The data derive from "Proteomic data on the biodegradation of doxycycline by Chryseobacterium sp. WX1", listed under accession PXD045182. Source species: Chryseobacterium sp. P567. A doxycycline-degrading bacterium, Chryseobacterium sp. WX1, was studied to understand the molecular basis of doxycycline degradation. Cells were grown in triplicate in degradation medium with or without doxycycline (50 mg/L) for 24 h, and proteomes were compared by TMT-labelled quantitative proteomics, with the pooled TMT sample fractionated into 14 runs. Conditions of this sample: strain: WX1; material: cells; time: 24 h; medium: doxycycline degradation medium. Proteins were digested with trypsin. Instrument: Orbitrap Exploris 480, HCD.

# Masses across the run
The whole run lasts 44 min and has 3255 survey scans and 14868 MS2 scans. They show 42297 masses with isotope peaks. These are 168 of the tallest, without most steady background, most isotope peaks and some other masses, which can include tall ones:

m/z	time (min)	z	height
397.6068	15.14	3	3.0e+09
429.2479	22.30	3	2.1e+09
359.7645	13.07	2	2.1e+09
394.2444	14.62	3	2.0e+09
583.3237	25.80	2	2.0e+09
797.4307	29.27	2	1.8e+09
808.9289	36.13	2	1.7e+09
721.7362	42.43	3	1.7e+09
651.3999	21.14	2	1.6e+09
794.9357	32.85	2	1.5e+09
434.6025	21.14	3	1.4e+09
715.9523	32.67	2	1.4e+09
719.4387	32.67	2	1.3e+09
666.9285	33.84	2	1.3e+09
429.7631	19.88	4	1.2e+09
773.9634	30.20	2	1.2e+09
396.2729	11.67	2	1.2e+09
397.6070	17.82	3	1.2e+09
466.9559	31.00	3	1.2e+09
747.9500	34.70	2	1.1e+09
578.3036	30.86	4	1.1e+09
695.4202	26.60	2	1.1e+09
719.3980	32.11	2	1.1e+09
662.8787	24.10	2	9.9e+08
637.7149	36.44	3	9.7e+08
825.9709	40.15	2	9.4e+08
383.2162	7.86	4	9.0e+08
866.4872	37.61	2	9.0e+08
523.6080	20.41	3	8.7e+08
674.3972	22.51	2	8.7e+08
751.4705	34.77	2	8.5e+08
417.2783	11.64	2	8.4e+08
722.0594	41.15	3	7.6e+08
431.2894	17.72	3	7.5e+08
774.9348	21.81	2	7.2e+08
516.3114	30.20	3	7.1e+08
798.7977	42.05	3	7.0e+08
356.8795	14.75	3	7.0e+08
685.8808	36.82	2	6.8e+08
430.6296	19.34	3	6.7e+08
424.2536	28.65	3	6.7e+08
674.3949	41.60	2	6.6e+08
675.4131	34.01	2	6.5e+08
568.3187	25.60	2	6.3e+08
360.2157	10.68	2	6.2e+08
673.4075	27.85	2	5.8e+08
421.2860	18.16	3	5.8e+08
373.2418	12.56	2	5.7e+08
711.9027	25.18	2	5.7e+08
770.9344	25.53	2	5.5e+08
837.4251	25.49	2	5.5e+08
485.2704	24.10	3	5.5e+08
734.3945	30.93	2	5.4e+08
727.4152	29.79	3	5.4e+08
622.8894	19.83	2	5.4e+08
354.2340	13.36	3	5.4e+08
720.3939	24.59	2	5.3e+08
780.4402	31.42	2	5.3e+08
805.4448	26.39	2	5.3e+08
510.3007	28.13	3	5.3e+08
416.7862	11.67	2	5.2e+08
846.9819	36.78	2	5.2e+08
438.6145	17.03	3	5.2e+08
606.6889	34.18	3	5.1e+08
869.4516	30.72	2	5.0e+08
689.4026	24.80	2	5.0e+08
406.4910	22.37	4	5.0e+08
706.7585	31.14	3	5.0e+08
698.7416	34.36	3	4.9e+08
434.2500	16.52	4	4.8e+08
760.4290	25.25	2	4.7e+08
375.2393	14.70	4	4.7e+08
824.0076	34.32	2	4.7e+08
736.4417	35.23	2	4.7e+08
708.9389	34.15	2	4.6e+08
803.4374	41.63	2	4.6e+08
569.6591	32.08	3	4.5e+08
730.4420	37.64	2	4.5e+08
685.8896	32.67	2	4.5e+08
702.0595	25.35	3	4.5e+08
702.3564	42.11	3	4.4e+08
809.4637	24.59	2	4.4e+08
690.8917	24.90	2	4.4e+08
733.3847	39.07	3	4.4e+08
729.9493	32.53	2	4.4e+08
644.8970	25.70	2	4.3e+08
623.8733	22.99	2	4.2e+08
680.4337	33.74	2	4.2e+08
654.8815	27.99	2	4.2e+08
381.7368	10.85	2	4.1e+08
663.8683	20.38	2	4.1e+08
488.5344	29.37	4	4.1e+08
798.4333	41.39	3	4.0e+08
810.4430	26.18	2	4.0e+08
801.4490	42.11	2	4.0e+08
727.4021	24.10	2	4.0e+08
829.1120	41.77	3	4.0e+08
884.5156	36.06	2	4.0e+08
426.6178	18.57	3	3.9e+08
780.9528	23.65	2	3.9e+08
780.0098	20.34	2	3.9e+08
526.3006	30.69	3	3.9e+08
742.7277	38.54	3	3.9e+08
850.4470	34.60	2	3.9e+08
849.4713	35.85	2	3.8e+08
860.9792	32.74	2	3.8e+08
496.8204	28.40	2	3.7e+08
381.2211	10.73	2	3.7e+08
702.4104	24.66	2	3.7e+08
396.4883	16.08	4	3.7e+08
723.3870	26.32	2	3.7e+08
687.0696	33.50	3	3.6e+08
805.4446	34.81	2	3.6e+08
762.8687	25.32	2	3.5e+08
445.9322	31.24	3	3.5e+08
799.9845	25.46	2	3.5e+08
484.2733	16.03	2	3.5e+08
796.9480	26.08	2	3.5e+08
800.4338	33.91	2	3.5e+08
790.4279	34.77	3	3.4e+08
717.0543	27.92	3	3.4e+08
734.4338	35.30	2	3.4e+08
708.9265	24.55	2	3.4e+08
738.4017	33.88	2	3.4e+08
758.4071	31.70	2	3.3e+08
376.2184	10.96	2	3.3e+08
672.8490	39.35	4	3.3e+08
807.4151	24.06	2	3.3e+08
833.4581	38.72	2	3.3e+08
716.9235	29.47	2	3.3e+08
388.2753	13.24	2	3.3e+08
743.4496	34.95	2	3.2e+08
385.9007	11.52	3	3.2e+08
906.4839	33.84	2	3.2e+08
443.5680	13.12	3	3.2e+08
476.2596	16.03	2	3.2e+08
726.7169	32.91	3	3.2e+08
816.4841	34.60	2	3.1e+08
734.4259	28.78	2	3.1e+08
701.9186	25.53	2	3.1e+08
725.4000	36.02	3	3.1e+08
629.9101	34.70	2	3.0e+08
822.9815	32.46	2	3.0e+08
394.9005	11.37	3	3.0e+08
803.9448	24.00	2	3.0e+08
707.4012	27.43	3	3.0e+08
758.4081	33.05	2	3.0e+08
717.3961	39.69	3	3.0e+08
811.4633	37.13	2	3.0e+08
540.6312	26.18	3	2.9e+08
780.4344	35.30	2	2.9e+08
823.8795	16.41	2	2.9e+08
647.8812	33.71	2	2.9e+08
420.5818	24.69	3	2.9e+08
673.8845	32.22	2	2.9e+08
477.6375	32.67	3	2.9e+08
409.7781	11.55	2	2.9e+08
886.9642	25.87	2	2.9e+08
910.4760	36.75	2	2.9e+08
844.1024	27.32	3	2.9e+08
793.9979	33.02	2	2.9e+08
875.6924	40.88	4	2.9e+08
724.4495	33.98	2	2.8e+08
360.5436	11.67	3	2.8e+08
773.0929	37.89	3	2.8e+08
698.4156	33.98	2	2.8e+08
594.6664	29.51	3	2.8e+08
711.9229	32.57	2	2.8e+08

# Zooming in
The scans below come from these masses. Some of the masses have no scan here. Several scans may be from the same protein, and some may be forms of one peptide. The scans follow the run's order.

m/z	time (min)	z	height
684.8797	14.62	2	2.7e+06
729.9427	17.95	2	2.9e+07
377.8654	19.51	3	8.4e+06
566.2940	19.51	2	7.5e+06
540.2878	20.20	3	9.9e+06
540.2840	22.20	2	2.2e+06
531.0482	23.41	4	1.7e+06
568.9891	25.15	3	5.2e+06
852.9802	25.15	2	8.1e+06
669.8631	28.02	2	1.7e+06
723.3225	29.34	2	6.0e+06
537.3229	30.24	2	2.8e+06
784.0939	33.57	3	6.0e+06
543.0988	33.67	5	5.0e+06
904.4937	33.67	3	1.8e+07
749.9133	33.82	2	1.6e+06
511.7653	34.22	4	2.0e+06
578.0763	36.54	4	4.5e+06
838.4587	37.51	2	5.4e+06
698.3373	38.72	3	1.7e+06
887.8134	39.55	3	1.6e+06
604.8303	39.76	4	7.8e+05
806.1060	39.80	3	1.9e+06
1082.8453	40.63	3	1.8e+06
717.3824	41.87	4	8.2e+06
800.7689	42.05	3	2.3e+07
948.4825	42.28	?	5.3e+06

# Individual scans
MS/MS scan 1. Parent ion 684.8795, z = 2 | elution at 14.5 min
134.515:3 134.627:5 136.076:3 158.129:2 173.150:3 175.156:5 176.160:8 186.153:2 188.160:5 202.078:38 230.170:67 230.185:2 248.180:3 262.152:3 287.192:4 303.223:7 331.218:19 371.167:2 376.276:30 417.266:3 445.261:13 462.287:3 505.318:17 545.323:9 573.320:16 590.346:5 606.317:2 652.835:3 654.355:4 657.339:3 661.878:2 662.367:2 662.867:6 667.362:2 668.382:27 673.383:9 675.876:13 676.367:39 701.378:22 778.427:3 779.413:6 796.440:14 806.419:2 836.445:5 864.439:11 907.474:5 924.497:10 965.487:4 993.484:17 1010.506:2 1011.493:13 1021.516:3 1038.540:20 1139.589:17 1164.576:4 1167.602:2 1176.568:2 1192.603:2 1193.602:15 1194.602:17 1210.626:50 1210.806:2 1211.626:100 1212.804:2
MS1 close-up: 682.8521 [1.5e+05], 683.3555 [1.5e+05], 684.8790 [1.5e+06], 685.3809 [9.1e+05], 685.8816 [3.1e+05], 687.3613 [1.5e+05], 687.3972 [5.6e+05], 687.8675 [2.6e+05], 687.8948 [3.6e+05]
Peak assignments: tag ion = 230.170, prec-NH3^2 = 676.367, y1 = 376.276, y3 = 668.382, b4 = 701.378, y6 = 1038.540, b1 = 331.218, b6 = 993.484, y2 = 505.318, b3 = 573.320, y4 = 796.440, b2 = 445.261, prec-H2O^2 = 675.876, b5 = 864.439, y5 = 924.497, a3 = 545.323, a4 = 673.383, a1 = 303.223, y4-NH3 = 779.413, a5 = 836.445, y5-NH3 = 907.474, a6 = 965.487, y6-NH3 = 1021.516, a2 = 417.266, y4-H2O = 778.427, Y immonium = 136.076, internal NQQ = 371.167
ID: [+229.1629]-TNQQYEK[+229.1629] 99%
Protein: Uncharacterized protein (EG352_15745, A0AAD1DXZ3, Chryseobacterium indologenes)

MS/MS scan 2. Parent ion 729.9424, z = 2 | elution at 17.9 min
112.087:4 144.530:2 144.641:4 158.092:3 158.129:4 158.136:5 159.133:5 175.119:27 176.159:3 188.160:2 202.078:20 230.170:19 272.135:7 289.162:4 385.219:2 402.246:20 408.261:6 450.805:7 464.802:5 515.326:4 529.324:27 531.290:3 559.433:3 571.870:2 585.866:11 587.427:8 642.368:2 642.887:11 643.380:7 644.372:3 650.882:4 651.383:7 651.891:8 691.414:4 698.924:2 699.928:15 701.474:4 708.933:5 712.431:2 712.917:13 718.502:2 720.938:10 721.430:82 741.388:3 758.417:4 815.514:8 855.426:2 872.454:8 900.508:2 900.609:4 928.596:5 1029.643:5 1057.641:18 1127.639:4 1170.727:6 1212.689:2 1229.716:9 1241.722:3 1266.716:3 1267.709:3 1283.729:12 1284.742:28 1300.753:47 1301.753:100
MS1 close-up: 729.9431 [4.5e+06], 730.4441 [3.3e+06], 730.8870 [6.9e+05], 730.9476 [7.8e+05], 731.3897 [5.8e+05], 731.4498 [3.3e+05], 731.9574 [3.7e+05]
Peak assignments: prec-NH3^2 = 721.430, y1 = 175.119, b5^2 = 529.324, y3 = 402.246, tag ion = 230.170, b5 = 1057.641, b7^2 = 642.887, b6^2 = 585.866, prec-H2O^2 = 720.938, b3 = 815.514, y7 = 872.454, b1 = 587.427, y2-NH3 = 272.135, b6 = 1170.727, b4 = 928.596, a5 = 1029.643, b4^2 = 464.802, a4 = 900.609, y6 = 758.417, R-NH3 immonium = 112.087, y2 = 289.162, b2 = 701.474, y4 = 531.290, y1-NH3 = 158.092, y5 = 644.372, y6-NH3 = 741.388, a1 = 559.433, y7-NH3 = 855.426, y3-NH3 = 385.219
ID: [+229.1629]-K[+229.1629]NNIELNR 99%
Protein: Large ribosomal subunit protein bL20 (rplT, A0A1Z3W0L1, Chryseobacterium indologenes)

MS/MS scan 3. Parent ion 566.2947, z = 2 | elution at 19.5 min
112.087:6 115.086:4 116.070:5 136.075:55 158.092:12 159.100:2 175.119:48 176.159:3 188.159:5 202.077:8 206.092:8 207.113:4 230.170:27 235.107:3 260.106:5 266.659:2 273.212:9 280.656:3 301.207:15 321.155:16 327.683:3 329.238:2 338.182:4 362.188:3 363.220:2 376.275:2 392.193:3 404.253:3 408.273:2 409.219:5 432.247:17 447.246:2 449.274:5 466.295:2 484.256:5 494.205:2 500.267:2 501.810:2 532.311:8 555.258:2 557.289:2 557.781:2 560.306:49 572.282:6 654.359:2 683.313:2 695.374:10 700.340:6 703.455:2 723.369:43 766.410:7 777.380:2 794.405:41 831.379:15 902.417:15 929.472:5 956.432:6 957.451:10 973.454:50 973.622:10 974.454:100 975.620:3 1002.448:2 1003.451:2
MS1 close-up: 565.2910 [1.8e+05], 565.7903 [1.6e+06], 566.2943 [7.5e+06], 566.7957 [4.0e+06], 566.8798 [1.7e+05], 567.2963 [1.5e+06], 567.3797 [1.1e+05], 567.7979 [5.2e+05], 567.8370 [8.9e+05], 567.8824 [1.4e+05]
Peak assignments: Y immonium = 136.075, b3 = 560.306, y1 = 175.119, b4 = 723.369, b5 = 794.405, tag ion = 230.170, b2 = 432.247, y2-NH3 = 321.155, y6 = 831.379, b1 = 301.207, y1-NH3 = 158.092, a4 = 695.374, a1 = 273.212, a3 = 532.311, a5 = 766.410, R-NH3 immonium = 112.087, y5 = 700.340, y4 = 572.282, internal MQ = 260.106, y3 = 409.219, y2 = 338.182, internal YA-CO = 207.113, internal YA = 235.107, a2 = 404.253, y3-NH3 = 392.193, y4-NH3 = 555.258, prec-NH3^2 = 557.781, prec-H2O^2 = 557.289, y5-NH3 = 683.313, internal MQYA = 494.205, b5-NH3 = 777.380
ID: [+229.1629]-AMQYAYR 99%
Protein: Large ribosomal subunit protein bL20 (rplT, A0A1Z3W0L1, Chryseobacterium indologenes)

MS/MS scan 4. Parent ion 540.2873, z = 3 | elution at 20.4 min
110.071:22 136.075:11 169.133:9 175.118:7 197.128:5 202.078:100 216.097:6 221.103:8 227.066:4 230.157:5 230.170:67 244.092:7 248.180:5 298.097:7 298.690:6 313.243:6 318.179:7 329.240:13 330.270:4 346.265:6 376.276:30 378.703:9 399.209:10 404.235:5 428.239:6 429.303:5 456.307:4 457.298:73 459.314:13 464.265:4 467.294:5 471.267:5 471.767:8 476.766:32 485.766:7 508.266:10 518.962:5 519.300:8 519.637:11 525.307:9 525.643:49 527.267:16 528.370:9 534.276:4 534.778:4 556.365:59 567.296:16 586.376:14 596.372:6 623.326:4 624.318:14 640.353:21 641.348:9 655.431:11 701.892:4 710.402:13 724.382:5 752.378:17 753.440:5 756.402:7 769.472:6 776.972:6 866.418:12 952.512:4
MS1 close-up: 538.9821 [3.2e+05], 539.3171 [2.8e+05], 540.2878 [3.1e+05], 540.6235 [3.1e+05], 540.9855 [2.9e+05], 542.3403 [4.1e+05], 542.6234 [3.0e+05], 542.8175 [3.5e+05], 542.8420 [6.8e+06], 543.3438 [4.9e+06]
Peak assignments: tag ion = 230.170, H immonium = 110.071, y5 = 640.353, b5 = 752.378, y4 = 527.267, b3 = 567.296, b4 = 624.318, b6 = 866.418, Y immonium = 136.075, y3 = 399.209, y1 = 175.118, b2 = 404.235, y6 = 753.440, a5 = 724.382, y5-NH3 = 623.326
ID: [+229.1629]-SSYGQNLLQHSR 99%
Protein: Ribonuclease Y (rny, A0A411DLU8, Chryseobacterium indologenes)

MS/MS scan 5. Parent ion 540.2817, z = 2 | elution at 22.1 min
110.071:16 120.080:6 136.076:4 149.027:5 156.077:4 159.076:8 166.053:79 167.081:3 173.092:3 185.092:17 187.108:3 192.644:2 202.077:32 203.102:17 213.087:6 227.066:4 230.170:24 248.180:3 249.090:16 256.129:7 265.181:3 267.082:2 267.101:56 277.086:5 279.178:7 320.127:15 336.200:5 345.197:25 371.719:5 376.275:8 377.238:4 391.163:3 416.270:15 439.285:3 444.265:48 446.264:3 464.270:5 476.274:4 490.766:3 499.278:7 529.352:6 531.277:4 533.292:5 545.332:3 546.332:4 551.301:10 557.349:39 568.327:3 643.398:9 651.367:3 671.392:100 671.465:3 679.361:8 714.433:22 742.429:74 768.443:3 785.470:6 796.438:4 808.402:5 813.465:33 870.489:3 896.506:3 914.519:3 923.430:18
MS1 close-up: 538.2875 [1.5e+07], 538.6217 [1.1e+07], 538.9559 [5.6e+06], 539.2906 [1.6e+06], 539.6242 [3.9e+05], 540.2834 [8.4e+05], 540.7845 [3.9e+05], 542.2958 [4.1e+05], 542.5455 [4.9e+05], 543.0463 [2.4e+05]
Peak assignments: b4 = 671.392, y1 = 166.053, b5 = 742.429, y2 = 267.101, b2 = 444.265, b3 = 557.349, b6 = 813.465, b1 = 345.197, tag ion = 230.170, a5 = 714.433, y2-CH4SO = 203.102, y2-H2O = 249.090, a2 = 416.270, y3-H2O = 320.127, a4 = 643.398, a3 = 529.352, a6 = 785.470, b6-NH3 = 796.438, prec-H2O^2 = 531.277, internal AT = 173.092, b7-H2O = 896.506, b7 = 914.519, y4-H2O = 391.163
ID: [+229.1629]-DVINAATM[+15.9949] 99%
Protein: L-glutamate gamma-semialdehyde dehydrogenase (pruA, A0A1Z3W2Z1, Chryseobacterium indologenes)

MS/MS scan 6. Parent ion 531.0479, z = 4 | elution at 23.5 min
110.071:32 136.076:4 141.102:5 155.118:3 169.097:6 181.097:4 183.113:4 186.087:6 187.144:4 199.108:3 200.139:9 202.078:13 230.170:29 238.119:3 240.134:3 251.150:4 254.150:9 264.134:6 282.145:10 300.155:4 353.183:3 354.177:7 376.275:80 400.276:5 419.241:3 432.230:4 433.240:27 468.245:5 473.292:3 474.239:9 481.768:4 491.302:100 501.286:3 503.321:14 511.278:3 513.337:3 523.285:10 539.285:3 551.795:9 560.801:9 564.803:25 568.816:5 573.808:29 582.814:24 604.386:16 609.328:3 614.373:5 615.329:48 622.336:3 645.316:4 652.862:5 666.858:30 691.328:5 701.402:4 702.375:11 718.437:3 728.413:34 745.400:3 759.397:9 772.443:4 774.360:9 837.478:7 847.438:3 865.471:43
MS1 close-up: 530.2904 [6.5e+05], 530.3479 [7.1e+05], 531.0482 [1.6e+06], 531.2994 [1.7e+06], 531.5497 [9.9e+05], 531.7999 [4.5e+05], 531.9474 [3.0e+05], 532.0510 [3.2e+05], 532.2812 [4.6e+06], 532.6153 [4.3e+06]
Peak assignments: y2 = 491.302, y1 = 376.275, b4 = 615.329, b6 = 865.471, b5 = 728.413, H immonium = 110.071, b11^2 = 666.858, b9-H2O^2 = 573.808, tag ion = 230.170, b6^2 = 433.240, b9^2 = 582.814, y3 = 604.386, b12^2 = 702.375, b8-H2O^2 = 523.285, b13^2 = 759.397, internal PAAN = 354.177, a6 = 837.478, internal AN = 186.087, internal PA = 169.097, internal PTTPA = 468.245, internal PA-CO = 141.102, y4-NH3 = 701.402, internal ADI = 300.155, internal PT-H2O = 181.097, internal IH = 251.150, y5-NH3 = 772.443, b7^2 = 481.768, b10-H2O^2 = 622.336, internal PT = 199.108, internal PAA = 240.134, y2-H2O = 473.292, internal PTTPAA = 539.285
ID: [+229.1629]-AQADIHPTTPAANIDK[+229.1629] 99%
Protein: TlpA family protein disulfide reductase (EU348_02095, A0A411DI17, Chryseobacterium indologenes)

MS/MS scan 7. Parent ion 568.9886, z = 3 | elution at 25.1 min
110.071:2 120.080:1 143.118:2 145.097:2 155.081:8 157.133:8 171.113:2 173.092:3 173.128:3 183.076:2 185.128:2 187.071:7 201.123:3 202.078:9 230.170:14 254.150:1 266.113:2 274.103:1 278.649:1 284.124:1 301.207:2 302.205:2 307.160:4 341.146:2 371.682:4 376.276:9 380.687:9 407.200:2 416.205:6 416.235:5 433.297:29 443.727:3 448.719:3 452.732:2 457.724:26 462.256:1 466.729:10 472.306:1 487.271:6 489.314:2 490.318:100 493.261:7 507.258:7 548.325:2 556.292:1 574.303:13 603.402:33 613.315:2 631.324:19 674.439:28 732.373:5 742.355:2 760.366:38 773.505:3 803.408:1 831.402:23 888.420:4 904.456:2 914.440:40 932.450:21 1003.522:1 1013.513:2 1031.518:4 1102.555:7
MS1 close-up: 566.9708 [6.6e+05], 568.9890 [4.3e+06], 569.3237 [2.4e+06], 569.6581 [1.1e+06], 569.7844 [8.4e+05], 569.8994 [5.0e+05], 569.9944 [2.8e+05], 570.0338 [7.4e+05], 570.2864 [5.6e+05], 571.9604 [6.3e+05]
Peak assignments: y3 = 490.318, b8-H2O = 914.440, b6 = 760.366, y4 = 603.402, y2 = 433.297, y5 = 674.439, b7 = 831.402, b8 = 932.450, b5 = 631.324, tag ion = 230.170, b4 = 574.303, y1 = 376.276, internal AT-H2O = 155.081, internal AI-CO = 157.133, b10 = 1102.555, internal N[+0.9840]A = 187.071, b3 = 487.271, a6 = 732.373, b2 = 416.235, b9 = 1031.518, internal TV = 201.123, internal TV-CO = 173.128, y6 = 773.505, internal AT = 173.092, internal VA = 171.113, internal AI = 185.128, a8 = 904.456, b9-H2O = 1013.513, internal AT-CO = 145.097, b5-H2O = 613.315, b1 = 301.207, y4^2 = 302.205, b6-H2O = 742.355, internal VA-CO = 143.118, y3-H2O = 472.306, a7 = 803.408, internal N[+0.9840]AS = 274.103, b4-H2O = 556.292, a9 = 1003.522
ID: [+229.1629]-AN[+0.9840]ASGEATVAIGGK[+229.1629] 99%
Protein: L-glutamate gamma-semialdehyde dehydrogenase (pruA, A0A1Z3W2Z1, Chryseobacterium indologenes)

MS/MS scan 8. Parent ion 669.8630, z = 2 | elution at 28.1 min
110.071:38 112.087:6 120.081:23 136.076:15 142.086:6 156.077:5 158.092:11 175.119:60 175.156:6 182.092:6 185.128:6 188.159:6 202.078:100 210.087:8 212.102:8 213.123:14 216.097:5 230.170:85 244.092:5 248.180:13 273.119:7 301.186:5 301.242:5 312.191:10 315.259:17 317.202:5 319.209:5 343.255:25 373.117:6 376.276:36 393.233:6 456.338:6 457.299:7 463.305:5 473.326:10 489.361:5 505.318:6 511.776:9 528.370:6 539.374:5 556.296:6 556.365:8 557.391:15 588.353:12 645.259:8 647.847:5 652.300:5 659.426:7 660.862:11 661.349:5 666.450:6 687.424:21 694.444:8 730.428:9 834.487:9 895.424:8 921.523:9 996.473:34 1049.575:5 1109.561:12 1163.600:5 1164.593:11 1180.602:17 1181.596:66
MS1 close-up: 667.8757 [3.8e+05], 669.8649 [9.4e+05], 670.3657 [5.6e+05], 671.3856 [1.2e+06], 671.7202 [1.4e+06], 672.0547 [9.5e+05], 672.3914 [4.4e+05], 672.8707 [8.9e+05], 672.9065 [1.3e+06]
Peak assignments: tag ion = 230.170, y1 = 175.119, y9 = 996.473, b1 = 343.255, F immonium = 120.081, b5 = 687.424, a1 = 315.259, b4 = 588.353, b9 = 1164.593, y1-NH3 = 158.092, prec-H2O^2 = 660.862, a3 = 473.326, b6 = 834.487, b7 = 921.523, y8 = 895.424, y2-NH3 = 273.119, a5 = 659.426, R-NH3 immonium = 112.087, y5 = 652.300, prec-NH3^2 = 661.349, b8 = 1049.575
ID: [+229.1629]-LTGSVFSQDR 99%
Protein: L-glutamate gamma-semialdehyde dehydrogenase (pruA, A0A1Z3W2Z1, Chryseobacterium indologenes)

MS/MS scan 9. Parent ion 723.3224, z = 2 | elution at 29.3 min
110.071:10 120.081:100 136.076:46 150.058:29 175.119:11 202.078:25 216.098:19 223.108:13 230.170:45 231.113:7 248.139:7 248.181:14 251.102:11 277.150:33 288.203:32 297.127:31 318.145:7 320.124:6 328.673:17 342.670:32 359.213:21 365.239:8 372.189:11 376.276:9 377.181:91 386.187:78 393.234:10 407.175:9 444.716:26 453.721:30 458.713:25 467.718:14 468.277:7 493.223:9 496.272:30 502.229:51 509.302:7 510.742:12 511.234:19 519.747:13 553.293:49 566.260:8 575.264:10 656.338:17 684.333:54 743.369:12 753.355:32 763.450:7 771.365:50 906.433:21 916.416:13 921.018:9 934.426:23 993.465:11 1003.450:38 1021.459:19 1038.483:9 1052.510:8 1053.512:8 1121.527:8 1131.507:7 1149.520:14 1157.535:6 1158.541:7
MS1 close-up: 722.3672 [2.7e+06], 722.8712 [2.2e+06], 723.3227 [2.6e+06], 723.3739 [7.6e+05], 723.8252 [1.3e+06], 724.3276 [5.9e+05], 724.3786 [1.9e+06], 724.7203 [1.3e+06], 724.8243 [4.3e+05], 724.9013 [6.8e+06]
Peak assignments: F immonium = 120.081, b5-H2O^2 = 377.181, b5^2 = 386.187, b4 = 684.333, b7-H2O^2 = 502.229, b5 = 771.365, b3 = 553.293, Y immonium = 136.076, tag ion = 230.170, b7-H2O = 1003.450, b5-H2O = 753.355, y2 = 297.127, b2 = 496.272, y1 = 150.058, b6-H2O^2 = 458.713, b6 = 934.426, b1 = 359.213, a6 = 906.433, internal SQ = 216.098, b7^2 = 511.234, b7 = 1021.459, a4 = 656.338, b6^2 = 467.718, b8 = 1149.520, b6-H2O = 916.416, internal SY-CO = 223.108, a5 = 743.369, a7 = 993.465, internal SY = 251.102, b8^2 = 575.264, H immonium = 110.071, y3-H2O = 407.175, a8 = 1121.527, b8-H2O^2 = 566.260, a2 = 468.277, b8-H2O = 1131.507
ID: [+229.1629]-EHGMSYSQFM 99%
Protein: Large ribosomal subunit protein bL20 (rplT, A0A1Z3W0L1, Chryseobacterium indologenes)

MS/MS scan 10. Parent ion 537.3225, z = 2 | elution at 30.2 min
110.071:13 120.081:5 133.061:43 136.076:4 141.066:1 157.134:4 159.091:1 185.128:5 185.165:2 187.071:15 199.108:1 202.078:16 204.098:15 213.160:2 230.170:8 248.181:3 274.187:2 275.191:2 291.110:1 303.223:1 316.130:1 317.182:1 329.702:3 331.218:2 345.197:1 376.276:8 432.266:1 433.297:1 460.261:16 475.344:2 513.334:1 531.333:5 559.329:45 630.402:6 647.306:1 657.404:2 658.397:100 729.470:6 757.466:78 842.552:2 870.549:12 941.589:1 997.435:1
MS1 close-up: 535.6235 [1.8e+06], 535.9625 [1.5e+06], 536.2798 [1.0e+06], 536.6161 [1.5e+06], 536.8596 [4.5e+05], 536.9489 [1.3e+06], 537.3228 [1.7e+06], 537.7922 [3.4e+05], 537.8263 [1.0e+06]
Peak assignments: b4 = 658.397, b5 = 757.466, b3 = 559.329, y1 = 133.061, b2 = 460.261, y2 = 204.098, y2-NH3 = 187.071, b6 = 870.549, tag ion = 230.170, a5 = 729.470, a4 = 630.402, a3 = 531.333, internal LA = 185.128, internal LA-CO = 157.134, internal VL = 213.160, internal VL-CO = 185.165, b1 = 331.218, a6 = 842.552, a2 = 432.266, y3 = 317.182, a1 = 303.223, b7 = 941.589
ID: [+229.1629]-TEVVVLAN 99%
Protein: Porin (EG352_09905, A0AAD0YVI4, Chryseobacterium indologenes)

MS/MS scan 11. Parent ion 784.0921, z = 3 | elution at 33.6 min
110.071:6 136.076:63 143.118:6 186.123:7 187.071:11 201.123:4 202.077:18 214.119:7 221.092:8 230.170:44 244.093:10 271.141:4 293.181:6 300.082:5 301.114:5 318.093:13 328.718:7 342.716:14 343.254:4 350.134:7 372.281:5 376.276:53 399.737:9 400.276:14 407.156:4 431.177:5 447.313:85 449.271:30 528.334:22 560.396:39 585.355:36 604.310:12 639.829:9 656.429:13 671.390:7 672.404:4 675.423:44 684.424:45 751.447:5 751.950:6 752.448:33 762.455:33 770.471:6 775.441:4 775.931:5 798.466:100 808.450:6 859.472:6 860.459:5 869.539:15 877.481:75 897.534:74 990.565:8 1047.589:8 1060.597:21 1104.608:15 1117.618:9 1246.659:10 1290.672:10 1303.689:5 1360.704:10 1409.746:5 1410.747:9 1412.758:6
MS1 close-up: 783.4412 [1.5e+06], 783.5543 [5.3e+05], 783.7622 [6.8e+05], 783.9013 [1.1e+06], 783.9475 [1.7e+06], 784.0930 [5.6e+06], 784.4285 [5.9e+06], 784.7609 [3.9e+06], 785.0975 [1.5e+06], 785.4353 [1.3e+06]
Peak assignments: b6 = 798.466, y2 = 447.313, y6 = 877.481, b7 = 897.534, Y immonium = 136.076, y1 = 376.276, b5 = 684.424, y4 = 675.423, tag ion = 230.170, y3 = 560.396, b4 = 585.355, y5 = 762.455, b3 = 528.334, b8 = 1060.597, a7 = 869.539, y9 = 1104.608, b2 = 400.276, internal N[+0.9840]SD = 318.093, a5 = 656.429, internal GE = 187.071, y11 = 1290.672, b10 = 1246.659, b12 = 1360.704, internal GEG = 244.093, b9 = 1117.618, y8 = 1047.589, y7 = 990.565, internal YG = 221.092, internal VN-CO = 186.123, internal VN = 214.119, internal YGE = 350.134, y6-H2O = 859.472, a6 = 770.471, y6-NH3 = 860.459, a2 = 372.281, b11 = 1303.689, internal LN[+0.9840]SD = 431.177, internal GEGG = 301.114, internal N[+0.9840]SD-H2O = 300.082, internal GVN = 271.141, internal YGEG = 407.156
ID: [+229.1629]-GIQGVNVYGEGGLN[+0.9840]SDIAK[+229.1629] 99%
Protein: TlpA family protein disulfide reductase (EU348_02095, A0A411DI17, Chryseobacterium indologenes)

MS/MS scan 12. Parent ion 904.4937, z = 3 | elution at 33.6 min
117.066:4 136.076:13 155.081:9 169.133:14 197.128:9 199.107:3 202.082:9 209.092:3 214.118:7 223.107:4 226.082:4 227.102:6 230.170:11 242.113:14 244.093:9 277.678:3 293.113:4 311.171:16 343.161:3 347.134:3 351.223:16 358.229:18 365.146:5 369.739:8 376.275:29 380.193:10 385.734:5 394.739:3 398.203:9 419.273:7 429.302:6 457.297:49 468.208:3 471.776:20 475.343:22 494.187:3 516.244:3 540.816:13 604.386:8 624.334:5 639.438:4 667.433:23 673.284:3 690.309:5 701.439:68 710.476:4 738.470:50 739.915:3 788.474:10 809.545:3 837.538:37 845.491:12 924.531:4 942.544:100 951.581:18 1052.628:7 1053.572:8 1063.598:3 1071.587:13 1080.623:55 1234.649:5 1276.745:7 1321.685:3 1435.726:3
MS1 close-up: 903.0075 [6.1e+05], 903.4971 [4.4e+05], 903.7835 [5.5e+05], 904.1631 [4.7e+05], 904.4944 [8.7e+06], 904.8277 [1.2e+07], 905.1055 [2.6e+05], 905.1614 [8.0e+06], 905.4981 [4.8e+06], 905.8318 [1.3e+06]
Peak assignments: y7 = 942.544, y4 = 701.439, b8 = 1080.623, b5 = 738.470, b2 = 457.297, b6 = 837.538, y1 = 376.275, b4 = 667.433, y2 = 475.343, y7^2 = 471.776, b7 = 951.581, b1 = 358.229, y4^2 = 351.223, internal PVN = 311.171, internal VP-CO = 169.133, internal PGS = 242.113, Y immonium = 136.076, y8 = 1071.587, y6 = 845.491, tag ion = 230.170, y5 = 788.474, internal NE = 244.093, internal VP = 197.128, internal PVNS = 398.203, internal PG = 155.081, internal NS = 202.082, y8-H2O = 1053.572, y3 = 604.386, a8 = 1052.628, b10 = 1276.745, internal VN = 214.118, internal EP = 227.102, a2 = 429.302, y5-H2O^2 = 385.734, y9 = 1234.649, internal NSY = 365.146, internal PVNSYE = 690.309, internal PLAVNE = 624.334, a5 = 710.476, y7-H2O = 924.531, internal NE-H2O = 226.082, a4 = 639.438, internal YE = 293.113, b8-NH3 = 1063.598, y10 = 1321.685, internal EP-H2O = 209.092, y5^2 = 394.739, internal EP-CO = 199.107, a6 = 809.545, internal VNE = 343.161, internal NSYE = 494.187, internal NSY-H2O = 347.134, internal PGSPE = 468.208, y11 = 1435.726
ID: [+229.1629]-QVPLAVNEPVNSYEPGSPEVK[+229.1629] 99%
Protein: L-glutamate gamma-semialdehyde dehydrogenase (pruA, A0A1Z3W2Z1, Chryseobacterium indologenes)

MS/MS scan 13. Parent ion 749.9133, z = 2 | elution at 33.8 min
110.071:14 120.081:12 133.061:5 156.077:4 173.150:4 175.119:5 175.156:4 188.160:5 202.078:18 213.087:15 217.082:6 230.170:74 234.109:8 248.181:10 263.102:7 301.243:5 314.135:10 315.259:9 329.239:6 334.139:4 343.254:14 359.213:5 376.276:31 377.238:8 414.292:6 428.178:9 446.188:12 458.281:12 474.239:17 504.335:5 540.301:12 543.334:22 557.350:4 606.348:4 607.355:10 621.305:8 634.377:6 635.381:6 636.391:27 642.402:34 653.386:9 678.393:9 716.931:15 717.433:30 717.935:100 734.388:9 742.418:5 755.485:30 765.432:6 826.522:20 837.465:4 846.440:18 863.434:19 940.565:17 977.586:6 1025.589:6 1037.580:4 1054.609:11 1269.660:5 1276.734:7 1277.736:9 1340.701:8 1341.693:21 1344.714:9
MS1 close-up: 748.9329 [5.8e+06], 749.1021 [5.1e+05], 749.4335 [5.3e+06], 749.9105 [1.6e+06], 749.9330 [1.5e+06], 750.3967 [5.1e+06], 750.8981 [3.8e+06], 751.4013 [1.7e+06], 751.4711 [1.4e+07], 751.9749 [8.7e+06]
Peak assignments: tag ion = 230.170, y1 = 376.276, y3 = 636.391, b5 = 863.434, b2 = 474.239, F immonium = 120.081, b4 = 734.388, b3 = 621.305, y6 = 1025.589, y4 = 765.432, b1 = 359.213
ID: [+229.1629]-EDFLEPYK[+229.1629] 98%
Protein: histidine kinase (EG352_05675, A0AAD1DUP2, Chryseobacterium indologenes)

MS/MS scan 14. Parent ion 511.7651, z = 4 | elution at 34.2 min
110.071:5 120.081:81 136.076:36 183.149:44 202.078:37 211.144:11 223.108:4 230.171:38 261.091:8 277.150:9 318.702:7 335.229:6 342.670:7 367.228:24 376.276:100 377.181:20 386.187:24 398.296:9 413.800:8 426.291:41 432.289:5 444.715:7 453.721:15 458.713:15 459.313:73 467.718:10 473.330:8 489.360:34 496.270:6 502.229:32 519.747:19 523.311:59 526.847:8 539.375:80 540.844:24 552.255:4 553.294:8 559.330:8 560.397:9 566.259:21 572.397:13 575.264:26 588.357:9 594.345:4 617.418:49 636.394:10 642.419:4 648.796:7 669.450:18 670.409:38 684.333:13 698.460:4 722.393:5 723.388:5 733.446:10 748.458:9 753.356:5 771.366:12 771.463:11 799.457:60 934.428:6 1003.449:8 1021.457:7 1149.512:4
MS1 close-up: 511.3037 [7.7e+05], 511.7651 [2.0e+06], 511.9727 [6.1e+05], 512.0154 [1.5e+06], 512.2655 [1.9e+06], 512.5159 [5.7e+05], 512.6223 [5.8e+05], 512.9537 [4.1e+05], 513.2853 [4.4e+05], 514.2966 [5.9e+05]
Compared with scan 9, the neutral mass is about 598.40 Da heavier. Shared peaks include scan 9's b4, b5, b5^2, b6, b6^2, b7, b8 and b8^2. Moved by the same mass: that scan's y1 to 748.458 (y5 here).
Peak assignments: y1 = 376.276, F immonium = 120.081, y4 = 617.418, tag ion = 230.171, Y immonium = 136.076, y2 = 489.360, b7-H2O^2 = 502.229, b8^2 = 575.264, b5^2 = 386.187, b8-H2O^2 = 566.259, b5-H2O^2 = 377.181, b6-H2O^2 = 458.713, b4 = 684.333, b5 = 771.366, b6^2 = 467.718, b3^2 = 277.150, y3 = 560.397, y5 = 748.458, b7-H2O = 1003.449, b3 = 553.294, b4^2 = 342.670, b9^2 = 648.796, b7 = 1021.457, b2 = 496.270, b6 = 934.428, b5-H2O = 753.356, H immonium = 110.071, b8 = 1149.512
ID: [+229.1629]-EHGMSYSQFMGALK[+229.1629] 95% or [+229.1629]-HEGMSYSQFMGALK[+229.1629] 5%
Protein: Large ribosomal subunit protein bL20 (rplT, A0A1Z3W0L1, Chryseobacterium indologenes)

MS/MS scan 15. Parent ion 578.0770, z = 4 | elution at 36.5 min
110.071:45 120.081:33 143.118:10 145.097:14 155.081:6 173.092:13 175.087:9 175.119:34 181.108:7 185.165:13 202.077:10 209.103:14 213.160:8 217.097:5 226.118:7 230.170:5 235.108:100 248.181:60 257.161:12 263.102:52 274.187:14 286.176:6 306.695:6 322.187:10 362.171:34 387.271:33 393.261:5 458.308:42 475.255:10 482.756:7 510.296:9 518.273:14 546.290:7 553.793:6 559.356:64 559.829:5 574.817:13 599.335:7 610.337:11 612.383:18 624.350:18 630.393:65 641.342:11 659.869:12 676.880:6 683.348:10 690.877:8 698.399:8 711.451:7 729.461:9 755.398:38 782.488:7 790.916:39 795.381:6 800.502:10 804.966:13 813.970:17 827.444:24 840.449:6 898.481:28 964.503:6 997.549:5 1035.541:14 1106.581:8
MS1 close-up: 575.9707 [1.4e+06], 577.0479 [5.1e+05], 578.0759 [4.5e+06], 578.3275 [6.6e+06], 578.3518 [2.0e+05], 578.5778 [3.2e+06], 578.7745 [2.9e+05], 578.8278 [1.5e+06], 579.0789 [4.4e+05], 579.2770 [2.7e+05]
Peak assignments: y6 = 630.393, y5 = 559.356, H immonium = 110.071, y4 = 458.308, b13^2 = 790.916, b12^2 = 755.398, y1 = 175.119, F immonium = 120.081, y3 = 387.271, y6-H2O = 612.383, y2 = 274.187, internal AH = 209.103, internal AT-CO = 145.097, internal VI-CO = 185.165, internal AT = 173.092, y2-NH3 = 257.161, b10^2 = 641.342, internal IAH = 322.187, y8 = 800.502, y7 = 729.461, b11^2 = 690.877, internal VI = 213.160, y7-H2O = 711.451, internal AH-CO = 181.108, y8-H2O = 782.488, y6-H2O^2 = 306.695, internal TAL = 286.176, internal AT-H2O = 155.081, b14^2 = 840.449, tag ion = 230.170
ID: [+229.1629]-DFVIAHPSANVEAVATALVR 99%
Protein: L-glutamate gamma-semialdehyde dehydrogenase (pruA, A0A1Z3W2Z1, Chryseobacterium indologenes)

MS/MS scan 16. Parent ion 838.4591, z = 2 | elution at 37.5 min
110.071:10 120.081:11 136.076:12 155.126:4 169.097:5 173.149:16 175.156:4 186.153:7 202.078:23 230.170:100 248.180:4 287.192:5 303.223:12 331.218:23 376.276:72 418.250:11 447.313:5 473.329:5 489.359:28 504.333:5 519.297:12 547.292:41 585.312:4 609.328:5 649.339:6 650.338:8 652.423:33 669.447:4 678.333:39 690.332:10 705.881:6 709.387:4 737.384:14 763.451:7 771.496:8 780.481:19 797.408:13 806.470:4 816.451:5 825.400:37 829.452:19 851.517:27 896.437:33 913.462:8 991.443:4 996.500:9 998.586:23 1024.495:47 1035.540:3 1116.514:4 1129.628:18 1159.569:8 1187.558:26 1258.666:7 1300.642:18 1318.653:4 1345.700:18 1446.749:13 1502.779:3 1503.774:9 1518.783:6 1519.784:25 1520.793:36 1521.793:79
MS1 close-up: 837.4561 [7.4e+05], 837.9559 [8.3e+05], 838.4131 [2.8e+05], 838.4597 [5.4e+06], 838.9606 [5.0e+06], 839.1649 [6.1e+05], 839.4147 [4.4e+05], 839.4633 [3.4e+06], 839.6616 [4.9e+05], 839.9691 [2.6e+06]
Peak assignments: tag ion = 230.170, y1 = 376.276, b7 = 1024.495, b3 = 547.292, b4 = 678.333, b5 = 825.400, b6 = 896.437, y3 = 652.423, y2 = 489.359, y5 = 851.517, b8 = 1187.558, b1 = 331.218, y6 = 998.586, prec-H2O^2 = 829.452, y4 = 780.481, b9 = 1300.642, y9 = 1345.700, y7 = 1129.628, a5 = 797.408, a3 = 519.297, Y immonium = 136.076, a1 = 303.223, F immonium = 120.081, b2 = 418.250, a7 = 996.500, a4 = 650.338, a8 = 1159.569, y8 = 1258.666, y4-NH3 = 763.451
ID: [+229.1629]-TSEMFAQYLK[+229.1629] 99%
Protein: TlpA family protein disulfide reductase (EU348_02095, A0A411DI17, Chryseobacterium indologenes)

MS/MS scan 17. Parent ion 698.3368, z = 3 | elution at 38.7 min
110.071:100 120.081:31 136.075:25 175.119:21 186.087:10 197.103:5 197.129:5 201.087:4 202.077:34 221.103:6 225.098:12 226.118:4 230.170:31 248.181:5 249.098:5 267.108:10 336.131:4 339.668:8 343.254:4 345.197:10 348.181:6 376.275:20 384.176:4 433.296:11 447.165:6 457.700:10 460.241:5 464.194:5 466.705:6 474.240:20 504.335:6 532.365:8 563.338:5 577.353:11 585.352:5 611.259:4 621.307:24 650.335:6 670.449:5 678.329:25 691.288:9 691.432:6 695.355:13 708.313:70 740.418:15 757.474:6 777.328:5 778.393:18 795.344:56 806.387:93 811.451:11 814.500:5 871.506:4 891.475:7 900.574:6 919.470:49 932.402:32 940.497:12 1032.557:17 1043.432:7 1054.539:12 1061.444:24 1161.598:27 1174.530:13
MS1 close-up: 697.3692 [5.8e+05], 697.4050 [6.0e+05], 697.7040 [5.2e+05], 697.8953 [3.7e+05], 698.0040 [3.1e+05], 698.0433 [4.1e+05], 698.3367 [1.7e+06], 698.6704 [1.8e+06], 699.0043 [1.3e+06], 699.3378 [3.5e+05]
Peak assignments: H immonium = 110.071, b5 = 806.387, y5 = 708.313, y6 = 795.344, b6 = 919.470, y7 = 932.402, tag ion = 230.170, F immonium = 120.081, b8 = 1161.598, b4 = 678.329, y8 = 1061.444, b3 = 621.307, y1 = 175.119, b2 = 474.240, a5 = 778.393, b7 = 1032.557, y9 = 1174.530, internal HS = 225.098, internal EH = 267.108, y7-H2O^2 = 457.700, internal GQ = 186.087, b1 = 345.197, y5-NH3 = 691.288, a6 = 891.475, y8-H2O = 1043.432, y7^2 = 466.705, y3-NH3 = 447.165, a4 = 650.335, internal EH-H2O = 249.098, y6-H2O = 777.328, y3 = 464.194, internal HS-CO = 197.103, y4 = 611.259
ID: [+229.1629]-N[+0.9840]EFGQLLEHSPFC[+57.0215]ER 99%
Protein: Homogentisate 1,2-dioxygenase (EG352_20270, A0A1Z3VXJ8, Chryseobacterium indologenes)

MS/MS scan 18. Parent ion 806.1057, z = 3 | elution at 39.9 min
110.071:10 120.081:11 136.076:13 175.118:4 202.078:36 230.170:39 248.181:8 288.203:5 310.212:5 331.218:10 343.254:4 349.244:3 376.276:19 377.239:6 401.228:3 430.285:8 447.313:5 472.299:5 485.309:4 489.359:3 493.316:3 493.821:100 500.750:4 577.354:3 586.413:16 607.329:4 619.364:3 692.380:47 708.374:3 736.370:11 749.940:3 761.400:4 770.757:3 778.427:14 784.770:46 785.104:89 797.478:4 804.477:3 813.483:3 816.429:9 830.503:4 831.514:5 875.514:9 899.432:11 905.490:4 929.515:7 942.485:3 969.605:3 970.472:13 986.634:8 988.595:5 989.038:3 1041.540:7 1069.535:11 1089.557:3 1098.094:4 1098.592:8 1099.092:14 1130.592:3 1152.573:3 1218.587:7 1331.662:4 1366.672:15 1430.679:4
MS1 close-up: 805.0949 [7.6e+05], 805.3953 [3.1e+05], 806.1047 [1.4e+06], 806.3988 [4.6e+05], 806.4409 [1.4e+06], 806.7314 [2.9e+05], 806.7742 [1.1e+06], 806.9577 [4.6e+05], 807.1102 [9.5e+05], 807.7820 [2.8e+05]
Peak assignments: y6^2 = 493.821, prec-CH4SO^3+i = 785.104, prec-CH4SO^3 = 784.770, tag ion = 230.170, y1 = 376.276, y3 = 586.413, b10-CH4SO = 1366.672, Y immonium = 136.076, b6 = 970.472, F immonium = 120.081, b4 = 736.370, b5 = 899.432, b7 = 1069.535, y6 = 986.634, a7 = 1041.540, b1 = 377.239, y6-NH3^2 = 485.309, b3 = 607.329, b10 = 1430.679, y13^2 = 905.490, y2 = 489.359, internal PFR = 401.228, a1 = 349.244, b8-CH4SO = 1152.573, y6-NH3 = 969.605, a4 = 708.374
ID: [+229.1629]-FTEEYAVM[+15.9949]VDPFRPLK[+229.1629] 99%
Protein: Homogentisate 1,2-dioxygenase (EG352_20270, A0A1Z3VXJ8, Chryseobacterium indologenes)

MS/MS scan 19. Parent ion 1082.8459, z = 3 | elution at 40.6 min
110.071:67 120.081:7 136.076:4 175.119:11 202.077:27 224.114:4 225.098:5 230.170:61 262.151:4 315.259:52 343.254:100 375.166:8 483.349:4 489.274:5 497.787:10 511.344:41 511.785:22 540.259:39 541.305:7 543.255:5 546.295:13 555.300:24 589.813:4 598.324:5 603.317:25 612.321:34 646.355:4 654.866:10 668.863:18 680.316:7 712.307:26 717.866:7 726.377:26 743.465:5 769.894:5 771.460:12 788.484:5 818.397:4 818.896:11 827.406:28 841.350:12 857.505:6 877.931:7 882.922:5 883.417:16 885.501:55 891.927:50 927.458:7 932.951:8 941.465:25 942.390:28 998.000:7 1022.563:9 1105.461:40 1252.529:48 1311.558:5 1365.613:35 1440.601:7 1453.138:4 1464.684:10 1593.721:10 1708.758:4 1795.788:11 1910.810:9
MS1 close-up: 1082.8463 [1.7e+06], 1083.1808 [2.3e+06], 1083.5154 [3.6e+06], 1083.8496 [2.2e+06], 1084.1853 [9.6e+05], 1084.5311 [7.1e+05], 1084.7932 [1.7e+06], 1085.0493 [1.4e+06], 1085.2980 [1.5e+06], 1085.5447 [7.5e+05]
Peak assignments: b1 = 343.254, H immonium = 110.071, tag ion = 230.170, b6 = 885.501, a1 = 315.259, b14^2 = 891.927, y10 = 1252.529, b3 = 511.344, y9 = 1105.461, y4 = 540.259, y11 = 1365.613, b9^2 = 612.321, y8 = 942.390, b13^2 = 827.406, b11^2 = 726.377, y6 = 712.307, b9-H2O^2 = 603.317, b15^2 = 941.465, b8^2 = 555.300, b7^2 = 511.785, b10^2 = 668.863, b14-NH3^2 = 883.417, b8-H2O^2 = 546.295, b5 = 771.460, y7 = 841.350, y15 = 1795.788, y1 = 175.119, b13-NH3^2 = 818.896, y13 = 1593.721, y12 = 1464.684, b7 = 1022.563, y16 = 1910.810, internal PYN = 375.166, b15-NH3^2 = 932.951, b16^2 = 998.000, b11-NH3^2 = 717.866, internal PAPYNH = 680.316, F immonium = 120.081, a6 = 857.505, b14-H2O^2 = 882.922, a5 = 743.465, internal HS = 225.098, internal PAPYN = 543.255, y22-NH3^2 = 1311.558, internal EVLF = 489.274, b12^2 = 769.894, b13-H2O^2 = 818.397, y2 = 262.151, a3 = 483.349, y14 = 1708.758, Y immonium = 136.076
ID: [+229.1629]-IPAPYNHSNIDSDEVLFYTEGDFMSR 99%
Protein: Homogentisate 1,2-dioxygenase (EG352_20270, A0A1Z3VXJ8, Chryseobacterium indologenes)

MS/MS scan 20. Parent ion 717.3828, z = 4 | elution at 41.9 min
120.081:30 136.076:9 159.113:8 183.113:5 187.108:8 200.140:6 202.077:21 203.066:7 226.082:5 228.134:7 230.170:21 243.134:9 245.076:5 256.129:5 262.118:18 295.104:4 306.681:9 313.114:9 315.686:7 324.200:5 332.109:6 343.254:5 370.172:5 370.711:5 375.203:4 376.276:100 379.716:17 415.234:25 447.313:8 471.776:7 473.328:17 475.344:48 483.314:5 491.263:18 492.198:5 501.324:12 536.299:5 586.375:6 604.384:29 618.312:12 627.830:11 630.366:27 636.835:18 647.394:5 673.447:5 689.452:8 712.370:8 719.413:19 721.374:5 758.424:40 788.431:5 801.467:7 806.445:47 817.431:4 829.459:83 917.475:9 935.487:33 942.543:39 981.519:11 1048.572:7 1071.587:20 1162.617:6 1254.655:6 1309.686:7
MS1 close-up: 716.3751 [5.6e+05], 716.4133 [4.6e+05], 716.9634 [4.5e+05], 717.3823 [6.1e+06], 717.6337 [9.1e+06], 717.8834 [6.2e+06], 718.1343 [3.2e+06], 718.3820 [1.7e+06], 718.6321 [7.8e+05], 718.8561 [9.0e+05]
Peak assignments: y1 = 376.276, b6 = 829.459, y2 = 475.344, y5 = 806.445, b5 = 758.424, b7 = 942.543, y6 = 935.487, F immonium = 120.081, y3 = 604.384, b4 = 630.366, tag ion = 230.170, b8 = 1071.587, y4 = 719.413, internal FN = 262.118, a3 = 473.328, b3 = 501.324, internal IE = 243.134, y6-H2O = 917.475, internal SV = 187.108, internal SV-CO = 159.113, y7 = 1048.572, a6 = 801.467, internal NI = 228.134, y9 = 1309.686, internal SD = 203.066, y8 = 1162.617, internal NI-CO = 200.140, internal ESD = 332.109, y3-H2O = 586.375, b10-H2O = 1254.655, internal DE = 245.076, b1 = 343.254, y5-H2O = 788.431, b3-H2O = 483.314, internal FNI = 375.203
ID: [+229.1629]-IGTEQAIENSVSVFNIESDEVK[+229.1629] 99%
Protein: Ribonuclease Y (rny, A0A411DLU8, Chryseobacterium indologenes)

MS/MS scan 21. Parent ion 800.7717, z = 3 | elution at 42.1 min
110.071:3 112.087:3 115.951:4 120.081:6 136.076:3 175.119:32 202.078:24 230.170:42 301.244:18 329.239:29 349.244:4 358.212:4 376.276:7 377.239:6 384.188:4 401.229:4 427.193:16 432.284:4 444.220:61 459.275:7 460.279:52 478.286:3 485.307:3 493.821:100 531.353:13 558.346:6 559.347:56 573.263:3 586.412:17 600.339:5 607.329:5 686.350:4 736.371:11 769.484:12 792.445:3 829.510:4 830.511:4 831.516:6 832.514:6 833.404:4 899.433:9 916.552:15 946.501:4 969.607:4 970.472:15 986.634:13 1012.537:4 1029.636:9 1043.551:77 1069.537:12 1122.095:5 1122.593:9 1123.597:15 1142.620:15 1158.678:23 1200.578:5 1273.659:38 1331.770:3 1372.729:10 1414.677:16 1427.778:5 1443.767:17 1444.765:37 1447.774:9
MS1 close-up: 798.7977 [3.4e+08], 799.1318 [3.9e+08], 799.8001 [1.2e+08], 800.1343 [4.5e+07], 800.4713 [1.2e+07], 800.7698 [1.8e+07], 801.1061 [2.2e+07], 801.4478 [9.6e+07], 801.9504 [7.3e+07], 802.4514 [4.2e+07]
Against scan 18, this peptide measures about 16.00 Da lighter. Shared peaks include that scan's b4, b5, b6, b7, y1, y3, y6 and y6^2. Shifted by that mass: scan 18's b10 to 1414.677.
Peak assignments: y6^2 = 493.821, b2-H2O = 460.279, tag ion = 230.170, y3 = 586.412, b10 = 1414.677, b6 = 970.472, y6 = 986.634, b7 = 1069.537, b4 = 736.371, b5 = 899.433, y1 = 376.276, F immonium = 120.081, b1 = 377.239, b3 = 607.329, b8 = 1200.578, internal PFR = 401.229, y6-NH3 = 969.607, a1 = 349.244, y15^2 = 1012.537, b2 = 478.286, y9 = 1331.770, y6-NH3^2 = 485.307, Y immonium = 136.076, R-NH3 immonium = 112.087
ID: [+229.1629]-FTEEYAVMVDPFRPLK[+229.1629] 99%
Protein: Homogentisate 1,2-dioxygenase (EG352_20270, A0A1Z3VXJ8, Chryseobacterium indologenes)

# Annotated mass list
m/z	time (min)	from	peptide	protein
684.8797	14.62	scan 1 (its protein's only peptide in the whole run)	[+229.1629]-TNQQYEK[+229.1629]	Uncharacterized protein (A0AAD1DXZ3) (rests on one peptide)
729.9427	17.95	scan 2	[+229.1629]-K[+229.1629]NNIELNR	rplT
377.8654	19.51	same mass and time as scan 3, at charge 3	[+229.1629]-AMQYAYR	rplT
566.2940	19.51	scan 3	[+229.1629]-AMQYAYR	rplT
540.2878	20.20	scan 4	[+229.1629]-SSYGQNLLQHSR	rny
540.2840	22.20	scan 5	[+229.1629]-DVINAATM[+15.9949]	pruA
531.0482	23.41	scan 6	[+229.1629]-AQADIHPTTPAANIDK[+229.1629]	TlpA family protein disulfide reductase (A0A411DI17)
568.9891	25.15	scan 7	[+229.1629]-AN[+0.9840]ASGEATVAIGGK[+229.1629]	pruA
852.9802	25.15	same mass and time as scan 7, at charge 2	[+229.1629]-AN[+0.9840]ASGEATVAIGGK[+229.1629]	pruA
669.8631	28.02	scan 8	[+229.1629]-LTGSVFSQDR	pruA
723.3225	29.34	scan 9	[+229.1629]-EHGMSYSQFM	rplT
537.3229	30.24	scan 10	[+229.1629]-TEVVVLAN	Porin (A0AAD0YVI4)
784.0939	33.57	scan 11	[+229.1629]-GIQGVNVYGEGGLN[+0.9840]SDIAK[+229.1629]	TlpA family protein disulfide reductase (A0A411DI17)
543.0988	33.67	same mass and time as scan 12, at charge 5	[+229.1629]-QVPLAVNEPVNSYEPGSPEVK[+229.1629]	pruA
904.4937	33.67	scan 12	[+229.1629]-QVPLAVNEPVNSYEPGSPEVK[+229.1629]	pruA
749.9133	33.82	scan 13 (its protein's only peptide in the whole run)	[+229.1629]-EDFLEPYK[+229.1629]	histidine kinase (A0AAD1DUP2) (rests on one peptide)
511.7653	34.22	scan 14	[+229.1629]-EHGMSYSQFMGALK[+229.1629]	rplT
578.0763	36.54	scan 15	[+229.1629]-DFVIAHPSANVEAVATALVR	pruA
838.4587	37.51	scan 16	[+229.1629]-TSEMFAQYLK[+229.1629]	TlpA family protein disulfide reductase (A0A411DI17)
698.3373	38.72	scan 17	[+229.1629]-N[+0.9840]EFGQLLEHSPFC[+57.0215]ER	Homogentisate 1,2-dioxygenase (A0A1Z3VXJ8)
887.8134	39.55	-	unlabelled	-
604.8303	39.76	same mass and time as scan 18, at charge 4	[+229.1629]-FTEEYAVM[+15.9949]VDPFRPLK[+229.1629]	Homogentisate 1,2-dioxygenase (A0A1Z3VXJ8)
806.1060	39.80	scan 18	[+229.1629]-FTEEYAVM[+15.9949]VDPFRPLK[+229.1629]	Homogentisate 1,2-dioxygenase (A0A1Z3VXJ8)
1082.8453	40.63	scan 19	[+229.1629]-IPAPYNHSNIDSDEVLFYTEGDFMSR	Homogentisate 1,2-dioxygenase (A0A1Z3VXJ8)
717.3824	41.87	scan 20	[+229.1629]-IGTEQAIENSVSVFNIESDEVK[+229.1629]	rny
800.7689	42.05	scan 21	[+229.1629]-FTEEYAVMVDPFRPLK[+229.1629]	Homogentisate 1,2-dioxygenase (A0A1Z3VXJ8)
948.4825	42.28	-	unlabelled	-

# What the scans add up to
- Scans 2, 3, 9 and 14: 4 peptides of Large ribosomal subunit protein bL20 (rplT, A0A1Z3W0L1, Chryseobacterium indologenes). These scans cover residues 42-48 and 71-92 of its 114 residues.
- Scans 4 and 20: 2 peptides of Ribonuclease Y (rny, A0A411DLU8, Chryseobacterium indologenes). These scans cover residues 203-224 and 332-343 of its 522 residues.
- Scans 5, 7, 8, 12 and 15: 5 peptides of L-glutamate gamma-semialdehyde dehydrogenase (pruA, A0A1Z3W2Z1, Chryseobacterium indologenes). These scans cover residues 7-27, 120-127, 298-317, 385-398 and 456-465 of its 541 residues.
- Scans 6, 11 and 16: 3 peptides of TlpA family protein disulfide reductase (EU348_02095, A0A411DI17, Chryseobacterium indologenes). These scans cover residues 259-268, 287-302 and 414-432 of its 513 residues.
- Scans 17, 18, 19 and 21: 3 peptides of Homogentisate 1,2-dioxygenase (EG352_20270, A0A1Z3VXJ8, Chryseobacterium indologenes). These scans cover residues 183-197, 292-317 and 349-364 of its 383 residues.